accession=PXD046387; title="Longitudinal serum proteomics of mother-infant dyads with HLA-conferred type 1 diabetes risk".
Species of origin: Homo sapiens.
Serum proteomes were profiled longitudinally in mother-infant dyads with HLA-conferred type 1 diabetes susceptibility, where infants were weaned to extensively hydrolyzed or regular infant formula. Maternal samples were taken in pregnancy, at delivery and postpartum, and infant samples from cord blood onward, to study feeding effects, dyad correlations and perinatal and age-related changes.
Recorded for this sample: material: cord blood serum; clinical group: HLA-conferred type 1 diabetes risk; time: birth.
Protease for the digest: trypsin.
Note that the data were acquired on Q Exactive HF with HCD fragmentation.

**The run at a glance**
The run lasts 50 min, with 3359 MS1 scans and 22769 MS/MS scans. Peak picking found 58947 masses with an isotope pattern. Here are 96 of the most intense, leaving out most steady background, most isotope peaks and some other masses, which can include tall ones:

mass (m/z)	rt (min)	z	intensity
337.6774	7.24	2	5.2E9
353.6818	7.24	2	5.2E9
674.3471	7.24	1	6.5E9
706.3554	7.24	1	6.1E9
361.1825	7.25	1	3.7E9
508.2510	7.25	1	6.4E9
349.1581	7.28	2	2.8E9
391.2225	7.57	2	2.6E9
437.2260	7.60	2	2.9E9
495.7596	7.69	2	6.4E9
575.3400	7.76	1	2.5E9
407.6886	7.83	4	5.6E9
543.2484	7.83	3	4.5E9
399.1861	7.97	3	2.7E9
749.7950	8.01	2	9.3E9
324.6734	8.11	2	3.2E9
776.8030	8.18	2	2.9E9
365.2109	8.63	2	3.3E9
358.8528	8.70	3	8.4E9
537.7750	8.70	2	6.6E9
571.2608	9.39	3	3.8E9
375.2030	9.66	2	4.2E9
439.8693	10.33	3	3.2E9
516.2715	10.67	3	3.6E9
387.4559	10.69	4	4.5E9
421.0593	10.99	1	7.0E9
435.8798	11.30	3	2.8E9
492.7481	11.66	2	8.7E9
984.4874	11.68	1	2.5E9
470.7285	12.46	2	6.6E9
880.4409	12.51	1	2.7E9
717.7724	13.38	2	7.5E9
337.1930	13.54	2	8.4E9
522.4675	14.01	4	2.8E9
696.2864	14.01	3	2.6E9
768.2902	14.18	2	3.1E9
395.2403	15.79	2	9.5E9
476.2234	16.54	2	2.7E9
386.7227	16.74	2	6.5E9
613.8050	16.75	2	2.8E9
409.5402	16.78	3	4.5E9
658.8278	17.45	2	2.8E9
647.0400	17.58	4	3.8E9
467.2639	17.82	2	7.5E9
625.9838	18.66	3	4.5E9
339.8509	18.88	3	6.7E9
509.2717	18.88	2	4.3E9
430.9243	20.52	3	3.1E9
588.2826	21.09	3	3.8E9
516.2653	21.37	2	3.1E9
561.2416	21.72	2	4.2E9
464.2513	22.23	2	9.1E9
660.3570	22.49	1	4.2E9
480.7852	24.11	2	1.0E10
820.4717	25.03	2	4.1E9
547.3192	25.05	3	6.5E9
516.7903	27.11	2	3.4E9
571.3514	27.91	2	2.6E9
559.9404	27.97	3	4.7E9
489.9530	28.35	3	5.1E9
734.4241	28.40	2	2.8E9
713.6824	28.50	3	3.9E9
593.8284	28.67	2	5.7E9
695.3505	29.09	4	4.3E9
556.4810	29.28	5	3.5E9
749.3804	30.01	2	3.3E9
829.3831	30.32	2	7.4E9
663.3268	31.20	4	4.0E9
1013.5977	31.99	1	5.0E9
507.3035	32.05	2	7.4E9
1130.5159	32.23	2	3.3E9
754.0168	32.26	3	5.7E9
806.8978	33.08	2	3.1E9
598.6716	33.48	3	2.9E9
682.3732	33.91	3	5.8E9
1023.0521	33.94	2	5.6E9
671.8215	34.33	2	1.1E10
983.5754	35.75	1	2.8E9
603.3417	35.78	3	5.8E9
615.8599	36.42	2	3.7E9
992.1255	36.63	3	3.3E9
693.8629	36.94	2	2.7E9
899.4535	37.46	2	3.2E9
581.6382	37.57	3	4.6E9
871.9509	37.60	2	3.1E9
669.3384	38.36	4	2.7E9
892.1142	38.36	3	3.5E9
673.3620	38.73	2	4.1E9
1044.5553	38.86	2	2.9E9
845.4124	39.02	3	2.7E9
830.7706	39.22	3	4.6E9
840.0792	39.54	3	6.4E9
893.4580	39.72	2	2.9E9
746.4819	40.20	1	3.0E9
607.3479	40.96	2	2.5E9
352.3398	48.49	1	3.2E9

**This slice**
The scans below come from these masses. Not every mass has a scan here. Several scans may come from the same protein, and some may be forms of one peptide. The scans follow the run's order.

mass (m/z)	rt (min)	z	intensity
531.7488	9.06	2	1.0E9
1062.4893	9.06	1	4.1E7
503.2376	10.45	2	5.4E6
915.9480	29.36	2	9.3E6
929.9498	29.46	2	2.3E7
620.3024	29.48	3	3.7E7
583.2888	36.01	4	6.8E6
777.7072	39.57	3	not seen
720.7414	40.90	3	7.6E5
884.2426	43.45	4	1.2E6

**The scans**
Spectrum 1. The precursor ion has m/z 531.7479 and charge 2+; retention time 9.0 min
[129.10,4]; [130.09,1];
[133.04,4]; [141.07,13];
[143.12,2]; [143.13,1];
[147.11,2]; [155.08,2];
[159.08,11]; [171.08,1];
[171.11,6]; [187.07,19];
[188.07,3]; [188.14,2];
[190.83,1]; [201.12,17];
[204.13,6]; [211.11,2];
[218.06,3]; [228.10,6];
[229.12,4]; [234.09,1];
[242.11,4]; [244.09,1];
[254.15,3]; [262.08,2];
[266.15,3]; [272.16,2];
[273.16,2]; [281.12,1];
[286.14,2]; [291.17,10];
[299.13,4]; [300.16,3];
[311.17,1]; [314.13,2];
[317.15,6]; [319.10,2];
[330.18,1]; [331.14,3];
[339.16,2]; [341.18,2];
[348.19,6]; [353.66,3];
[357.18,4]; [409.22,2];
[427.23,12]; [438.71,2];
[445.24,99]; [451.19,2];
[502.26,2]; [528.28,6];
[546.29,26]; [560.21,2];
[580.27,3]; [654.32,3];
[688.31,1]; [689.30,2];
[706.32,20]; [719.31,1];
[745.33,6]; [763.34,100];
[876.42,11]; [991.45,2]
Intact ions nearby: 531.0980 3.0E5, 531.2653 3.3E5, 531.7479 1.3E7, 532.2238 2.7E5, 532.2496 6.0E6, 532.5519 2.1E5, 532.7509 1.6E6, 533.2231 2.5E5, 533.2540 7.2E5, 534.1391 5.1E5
Leading candidate: ADIGC[Carbamidomethyl]TPGSGK - 99%
From: Complement C3 (C3, P01024)
Marked peaks: y1 (147.11); y2 (204.13); y3 (291.17); y4 (348.19); y5 (445.24); y6 (546.29); y7 (706.32); y7^2 (353.66); y8 (763.34); y9 (876.42); y9^2 (438.71); y10 (991.45); b2 (187.07); b3 (300.16); b4 (357.18); y1-H2O (129.10); y1-NH3 (130.09); y3-H2O (273.16); y4-H2O (330.18); y5-H2O (427.23); y6-H2O (528.28); y7-H2O (688.31); y8-H2O (745.33); b4-H2O (339.16); a2 (159.08); a3 (272.16); internal-IG-CO (143.12); internal-PG (155.08); internal-IG (171.11); internal-DI-CO (201.12); internal-GC[Carbamidomethyl] (218.06); internal-DI (229.12); internal-C[Carbamidomethyl]T-CO (234.09); internal-PGS (242.11); internal-C[Carbamidomethyl]T (262.08); internal-DIG (286.14); internal-PGSG (299.13); internal-GC[Carbamidomethyl]T (319.10); internal-IGC[Carbamidomethyl] (331.14); imm(C(cam)) (133.04)

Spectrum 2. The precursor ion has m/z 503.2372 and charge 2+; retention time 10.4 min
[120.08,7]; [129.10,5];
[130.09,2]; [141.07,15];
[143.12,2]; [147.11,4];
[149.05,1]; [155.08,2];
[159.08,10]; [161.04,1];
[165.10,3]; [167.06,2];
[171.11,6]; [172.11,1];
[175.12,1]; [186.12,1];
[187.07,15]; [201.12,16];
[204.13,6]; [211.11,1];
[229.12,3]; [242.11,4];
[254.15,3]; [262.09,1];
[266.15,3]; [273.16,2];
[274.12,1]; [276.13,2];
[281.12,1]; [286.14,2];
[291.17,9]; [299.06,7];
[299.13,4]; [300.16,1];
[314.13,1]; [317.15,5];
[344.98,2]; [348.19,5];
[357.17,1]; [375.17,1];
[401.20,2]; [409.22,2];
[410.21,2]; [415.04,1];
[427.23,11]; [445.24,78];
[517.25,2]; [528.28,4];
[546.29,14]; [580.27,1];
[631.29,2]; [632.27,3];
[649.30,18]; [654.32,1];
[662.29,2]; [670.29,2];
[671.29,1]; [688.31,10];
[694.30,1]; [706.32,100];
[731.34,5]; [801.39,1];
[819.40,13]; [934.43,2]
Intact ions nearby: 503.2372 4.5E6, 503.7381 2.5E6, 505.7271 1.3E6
Relative to scan 1, the neutral mass is about 57.02 Da lighter. Shared peaks include scan 1's b3, b4, y1, y2, y3, y4, y5 and y6. Moved by the same mass, divided by the ion's charge: scan 1's y7 to 649.30, y8 to 706.32, y9 to 819.40, y9^2 to 410.21, y10 to 934.43.
Leading candidate: ADIGCTPGSGK - 99%
From: Complement C3 (C3, P01024)
Marked peaks: y1 (147.11); y2 (204.13); y3 (291.17); y4 (348.19); y5 (445.24); y6 (546.29); y7 (649.30); y8 (706.32); y9 (819.40); y9^2 (410.21); y10 (934.43); b2 (187.07); b3 (300.16); b4 (357.17); y1-H2O (129.10); y1-NH3 (130.09); y2-H2O (186.12); y3-H2O (273.16); y5-H2O (427.23); y6-H2O (528.28); y7-H2O (631.29); y7-NH3 (632.27); y8-H2O (688.31); y9-H2O (801.39); y9-H2O^2 (401.20); a2 (159.08); internal-IG-CO (143.12); internal-PG (155.08); internal-GC (161.04); internal-IG (171.11); internal-DI-CO (201.12); internal-DI (229.12); internal-PGS (242.11); internal-GCT (262.09); internal-IGC (274.12); internal-DIG (286.14); internal-PGSG (299.13); internal-IGCT (375.17)

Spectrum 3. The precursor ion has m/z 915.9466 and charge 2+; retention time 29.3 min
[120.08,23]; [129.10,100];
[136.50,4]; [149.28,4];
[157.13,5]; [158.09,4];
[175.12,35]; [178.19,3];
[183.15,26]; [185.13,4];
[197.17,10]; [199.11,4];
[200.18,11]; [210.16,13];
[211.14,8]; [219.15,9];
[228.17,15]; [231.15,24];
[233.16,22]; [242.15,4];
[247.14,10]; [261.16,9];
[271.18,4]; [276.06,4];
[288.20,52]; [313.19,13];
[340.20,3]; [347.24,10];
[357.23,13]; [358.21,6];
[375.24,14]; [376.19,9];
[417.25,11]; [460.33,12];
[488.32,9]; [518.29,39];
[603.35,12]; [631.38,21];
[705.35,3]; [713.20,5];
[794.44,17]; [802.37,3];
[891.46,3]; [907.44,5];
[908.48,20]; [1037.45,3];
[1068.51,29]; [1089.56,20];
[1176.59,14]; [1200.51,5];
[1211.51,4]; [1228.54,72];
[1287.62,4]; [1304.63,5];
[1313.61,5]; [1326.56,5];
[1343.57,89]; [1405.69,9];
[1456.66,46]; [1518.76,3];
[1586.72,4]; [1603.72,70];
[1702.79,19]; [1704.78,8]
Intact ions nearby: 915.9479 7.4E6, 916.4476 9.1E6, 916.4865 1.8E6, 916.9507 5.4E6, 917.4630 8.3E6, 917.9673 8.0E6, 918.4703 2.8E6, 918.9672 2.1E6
Leading candidate: KVFLDC[Carbamidomethyl]C[Carbamidomethyl]NYITELR - 99%
From: Complement C3 (C3, P01024)
Marked peaks: y1 (175.12); y2 (288.20); y3 (417.25); y4 (518.29); y5 (631.38); y6 (794.44); y7 (908.48); y8 (1068.51); y9 (1228.54); y10 (1343.57); y11 (1456.66); y12 (1603.72); y12^2 (802.37); y13 (1702.79); b2 (228.17); b3 (375.24); b4 (488.32); b5 (603.35); b8 (1037.45); b9 (1200.51); b10 (1313.61); y1-NH3 (158.09); y2-NH3 (271.18); y7-NH3 (891.46); y9-NH3 (1211.51); b2-H2O (210.16); b2-NH3 (211.14); b3-H2O (357.23); b3-NH3 (358.21); a2 (200.18); a3 (347.24); a4 (460.33); p-NH3^2 (907.44); internal-VF-CO (219.15); internal-FL-CO (233.16); internal-VF (247.14); internal-FL (261.16); internal-DC[Carbamidomethyl] (276.06); internal-FLD (376.19); imm(F) (120.08)

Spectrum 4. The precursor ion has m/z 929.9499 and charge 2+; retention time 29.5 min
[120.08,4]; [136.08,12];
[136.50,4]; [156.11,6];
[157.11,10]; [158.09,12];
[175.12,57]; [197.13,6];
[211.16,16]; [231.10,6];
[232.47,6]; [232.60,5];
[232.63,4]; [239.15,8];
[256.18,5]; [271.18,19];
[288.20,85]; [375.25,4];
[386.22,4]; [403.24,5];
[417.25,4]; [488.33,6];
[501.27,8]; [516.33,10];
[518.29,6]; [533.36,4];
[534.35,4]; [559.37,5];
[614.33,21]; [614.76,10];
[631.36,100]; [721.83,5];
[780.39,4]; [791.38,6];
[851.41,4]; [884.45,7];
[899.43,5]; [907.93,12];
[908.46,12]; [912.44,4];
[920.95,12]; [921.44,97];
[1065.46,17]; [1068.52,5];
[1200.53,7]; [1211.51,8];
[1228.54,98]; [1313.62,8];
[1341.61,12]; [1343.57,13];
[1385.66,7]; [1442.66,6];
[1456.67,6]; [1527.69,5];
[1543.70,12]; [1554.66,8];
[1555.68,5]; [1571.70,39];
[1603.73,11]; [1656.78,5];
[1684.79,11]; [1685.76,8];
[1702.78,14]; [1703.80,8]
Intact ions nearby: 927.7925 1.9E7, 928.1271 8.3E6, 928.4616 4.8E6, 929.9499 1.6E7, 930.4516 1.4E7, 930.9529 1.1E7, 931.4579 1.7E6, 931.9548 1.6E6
Against scan 3, the neutral mass is about 28.01 Da heavier. The peaks in common include that scan's y3, y4, y8, y9, y10, y11, y12 and y13. Moved by the same mass: scan 3's b3 to 403.24, b4 to 516.33, b5 to 631.36, b8 to 1065.46, b10 to 1341.61.
Leading candidate: [Formyl]-KVFLDC[Carbamidomethyl]C[Carbamidomethyl]NYITELR - 85%
From: Complement C3 (C3, P01024)
Marked peaks: y1 (175.12); y2 (288.20); y3 (417.25); y4 (518.29); y8 (1068.52); y9 (1228.54); y10 (1343.57); y11 (1456.67); y12 (1603.73); y13 (1702.78); b3 (403.24); b4 (516.33); b5 (631.36); b6 (791.38); b8 (1065.46); b9^2 (614.76); b10 (1341.61); b11 (1442.66); b11^2 (721.83); b12 (1571.70); b13 (1684.79); y1-H2O (157.11); y1-NH3 (158.09); y2-NH3 (271.18); y4-NH3 (501.27); y9-NH3 (1211.51); y13-NH3 (1685.76); b5-NH3 (614.33); b12-NH3 (1554.66); a3 (375.25); a12 (1543.70); a13 (1656.78); p-H2O^2 (920.95); p-NH3^2 (921.44); imm(F) (120.08); imm(Y) (136.08)

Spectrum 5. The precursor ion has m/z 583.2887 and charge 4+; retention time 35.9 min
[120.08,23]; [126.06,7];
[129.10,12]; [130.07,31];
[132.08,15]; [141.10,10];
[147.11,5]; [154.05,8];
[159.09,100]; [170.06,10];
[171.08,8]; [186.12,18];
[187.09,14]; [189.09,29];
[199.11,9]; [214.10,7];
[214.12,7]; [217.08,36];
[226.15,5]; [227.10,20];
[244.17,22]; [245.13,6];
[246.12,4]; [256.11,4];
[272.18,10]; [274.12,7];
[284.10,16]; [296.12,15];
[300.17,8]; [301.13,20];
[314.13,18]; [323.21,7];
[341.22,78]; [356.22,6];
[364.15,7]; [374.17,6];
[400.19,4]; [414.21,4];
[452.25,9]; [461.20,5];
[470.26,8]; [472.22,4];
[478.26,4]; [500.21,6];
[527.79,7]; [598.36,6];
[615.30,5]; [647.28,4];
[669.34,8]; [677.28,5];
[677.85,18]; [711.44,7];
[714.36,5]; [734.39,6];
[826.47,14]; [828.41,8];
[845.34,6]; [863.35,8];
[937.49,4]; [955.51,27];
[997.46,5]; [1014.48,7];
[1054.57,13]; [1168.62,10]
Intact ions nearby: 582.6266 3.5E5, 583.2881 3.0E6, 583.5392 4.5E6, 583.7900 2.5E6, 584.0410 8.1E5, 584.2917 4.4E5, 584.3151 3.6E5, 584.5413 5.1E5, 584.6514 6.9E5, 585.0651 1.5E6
Leading candidate: SEFPESWLWNVEDLKEPPK - 99%
From: Complement C3 (C3, P01024)
Marked peaks: y1 (147.11); y2 (244.17); y3 (341.22); y4 (470.26); y5 (598.36); y6 (711.44); y6^2 (356.22); y7 (826.47); y8 (955.51); y8^2 (478.26); y9 (1054.57); y9^2 (527.79); y10 (1168.62); y11^2 (677.85); y12^2 (734.39); b2 (217.08); b3 (364.15); b4 (461.20); b6 (677.28); b7 (863.35); y1-H2O (129.10); y2-H2O (226.15); y3-H2O (323.21); y4-H2O (452.25); y8-H2O (937.49); y11-NH3^2 (669.34); b7-H2O (845.34); a2 (189.09); internal-NV-CO (186.12); internal-PE-CO (199.11); internal-NV (214.12); internal-PE (227.10); internal-SW-CO (246.12); internal-SW-H2O (256.11); internal-WL-CO (272.18); internal-SW (274.12); internal-PES-H2O (296.12); internal-WL (300.17); internal-WN (301.13); internal-PES (314.13); internal-EFP (374.17); internal-WNV (400.19); internal-LWN (414.21); internal-PESW (500.21); imm(F) (120.08); imm(W) (159.09)

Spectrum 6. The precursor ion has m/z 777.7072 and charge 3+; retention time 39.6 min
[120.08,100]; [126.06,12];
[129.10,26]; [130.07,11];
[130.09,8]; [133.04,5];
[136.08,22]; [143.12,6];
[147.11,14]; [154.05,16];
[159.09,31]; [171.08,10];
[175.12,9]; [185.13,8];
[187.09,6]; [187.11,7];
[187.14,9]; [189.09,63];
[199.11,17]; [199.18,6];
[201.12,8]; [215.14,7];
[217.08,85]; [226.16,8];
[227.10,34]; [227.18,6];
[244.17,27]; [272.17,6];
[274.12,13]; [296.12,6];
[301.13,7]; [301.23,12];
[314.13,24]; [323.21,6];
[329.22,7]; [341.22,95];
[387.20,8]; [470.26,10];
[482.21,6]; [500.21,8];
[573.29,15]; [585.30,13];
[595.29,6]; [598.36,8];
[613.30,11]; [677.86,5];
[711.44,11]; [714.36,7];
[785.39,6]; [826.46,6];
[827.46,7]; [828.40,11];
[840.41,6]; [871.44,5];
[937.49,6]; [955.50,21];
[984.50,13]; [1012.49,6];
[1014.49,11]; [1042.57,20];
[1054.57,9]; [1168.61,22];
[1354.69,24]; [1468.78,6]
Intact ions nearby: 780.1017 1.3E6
Leading candidate: unknown

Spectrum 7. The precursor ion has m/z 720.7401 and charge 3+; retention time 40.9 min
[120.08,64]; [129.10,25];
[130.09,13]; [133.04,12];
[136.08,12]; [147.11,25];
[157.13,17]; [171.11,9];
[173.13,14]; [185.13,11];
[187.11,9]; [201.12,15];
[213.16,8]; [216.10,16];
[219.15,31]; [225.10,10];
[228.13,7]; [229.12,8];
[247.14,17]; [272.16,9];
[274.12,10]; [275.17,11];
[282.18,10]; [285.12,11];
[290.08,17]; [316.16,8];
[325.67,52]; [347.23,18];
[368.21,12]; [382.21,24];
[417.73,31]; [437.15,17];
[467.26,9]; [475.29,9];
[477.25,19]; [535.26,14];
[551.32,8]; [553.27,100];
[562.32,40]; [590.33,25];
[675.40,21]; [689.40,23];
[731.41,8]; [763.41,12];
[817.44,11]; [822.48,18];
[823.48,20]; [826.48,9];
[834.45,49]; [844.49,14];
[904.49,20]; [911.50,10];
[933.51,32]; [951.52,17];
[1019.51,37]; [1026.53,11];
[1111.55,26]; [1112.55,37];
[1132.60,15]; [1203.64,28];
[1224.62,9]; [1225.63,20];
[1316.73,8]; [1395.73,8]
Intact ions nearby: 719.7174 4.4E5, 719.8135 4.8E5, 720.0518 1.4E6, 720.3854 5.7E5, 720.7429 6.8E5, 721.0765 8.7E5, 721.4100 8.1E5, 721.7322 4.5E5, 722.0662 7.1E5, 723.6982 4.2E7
Leading candidate: VFSLAVNLIAIDSQVLCGAVK - 99%
From: Complement C3 (C3, P01024)
Marked peaks: y1 (147.11); y5 (477.25); y6 (590.33); y7 (689.40); y9 (904.49); y10 (1019.51); y11 (1132.60); y12 (1203.64); y13 (1316.73); b2 (247.14); b7 (731.41); b8 (844.49); y1-H2O (129.10); y1-NH3 (130.09); b3-H2O (316.16); b8-H2O (826.48); a2 (219.15); internal-GAV (228.13); internal-SLA (272.16); internal-LCG (274.12); imm(F) (120.08)

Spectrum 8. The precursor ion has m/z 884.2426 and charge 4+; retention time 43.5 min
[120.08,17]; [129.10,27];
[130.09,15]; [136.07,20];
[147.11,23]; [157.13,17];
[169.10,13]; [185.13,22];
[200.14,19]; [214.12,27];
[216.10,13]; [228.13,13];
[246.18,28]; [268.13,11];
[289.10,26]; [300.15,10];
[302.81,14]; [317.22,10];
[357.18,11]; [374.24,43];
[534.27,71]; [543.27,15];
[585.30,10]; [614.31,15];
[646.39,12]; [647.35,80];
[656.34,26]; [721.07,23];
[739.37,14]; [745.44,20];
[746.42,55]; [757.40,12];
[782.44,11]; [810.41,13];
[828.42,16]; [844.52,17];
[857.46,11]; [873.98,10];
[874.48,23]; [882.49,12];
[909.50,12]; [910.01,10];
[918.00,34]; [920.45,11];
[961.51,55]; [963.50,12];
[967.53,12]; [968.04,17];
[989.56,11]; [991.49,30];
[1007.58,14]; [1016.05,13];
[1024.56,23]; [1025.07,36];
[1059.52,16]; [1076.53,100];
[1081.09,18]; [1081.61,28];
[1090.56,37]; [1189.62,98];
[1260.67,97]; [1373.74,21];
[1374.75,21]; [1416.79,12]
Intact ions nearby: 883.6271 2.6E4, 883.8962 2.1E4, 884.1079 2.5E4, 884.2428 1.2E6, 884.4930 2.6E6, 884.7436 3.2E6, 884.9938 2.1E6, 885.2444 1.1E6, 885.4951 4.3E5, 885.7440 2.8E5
Leading candidate: APSTWLTAYVVKVFSLAVNLIAIDSQVLC[Carbamidomethyl]GAVK - 99%
From: Complement C3 (C3, P01024)
Marked peaks: y1 (147.11); y2 (246.18); y3 (317.22); y4 (374.24); y5 (534.27); y6 (647.35); y7 (746.42); y8 (874.48); y9 (961.51); y10 (1076.53); y12 (1260.67); y13 (1373.74); b2 (169.10); b4 (357.18); b6 (656.34); b8 (828.42); b9 (991.49); b10 (1090.56); b11 (1189.62); b13 (1416.79); b14^2 (782.44); b16^2 (882.49); b17^2 (918.00); b18^2 (967.53); b19^2 (1024.56); b20^2 (1081.09); y1-H2O (129.10); y1-NH3 (130.09); y8-NH3 (857.46); y10-NH3 (1059.52); b7-H2O (739.37); b8-H2O (810.41); b16-NH3^2 (873.98); b17-NH3^2 (909.50); b19-NH3^2 (1016.05); a3 (228.13); internal-LA-CO (157.13); internal-LA (185.13); internal-VN (214.12); internal-SQ (216.10); internal-C[Carbamidomethyl]GA (289.10); internal-AID (300.15); imm(F) (120.08); imm(Y) (136.07); b19^2 13C (1025.07); y13 13C (1374.75)

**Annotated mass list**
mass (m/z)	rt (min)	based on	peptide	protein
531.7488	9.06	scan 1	ADIGC[Carbamidomethyl]TPGSGK	C3
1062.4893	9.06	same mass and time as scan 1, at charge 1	ADIGC[Carbamidomethyl]TPGSGK	C3
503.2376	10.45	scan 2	ADIGCTPGSGK	C3
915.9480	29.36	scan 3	KVFLDC[Carbamidomethyl]C[Carbamidomethyl]NYITELR	C3
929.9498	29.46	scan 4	[Formyl]-KVFLDC[Carbamidomethyl]C[Carbamidomethyl]NYITELR	C3
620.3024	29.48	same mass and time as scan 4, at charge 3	[Formyl]-KVFLDC[Carbamidomethyl]C[Carbamidomethyl]NYITELR	C3
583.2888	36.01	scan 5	SEFPESWLWNVEDLKEPPK	C3
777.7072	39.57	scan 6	not assigned	-
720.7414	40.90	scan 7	VFSLAVNLIAIDSQVLCGAVK	C3
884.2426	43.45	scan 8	APSTWLTAYVVKVFSLAVNLIAIDSQVLC[Carbamidomethyl]GAVK	C3

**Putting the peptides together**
- Scans 1, 2, 3, 4, 5, 7 and 8: 5 peptides of Complement C3 (C3, P01024). These scans cover residues 623-633, 722-735, 765-783 and 1073-1105 of its 1663 residues.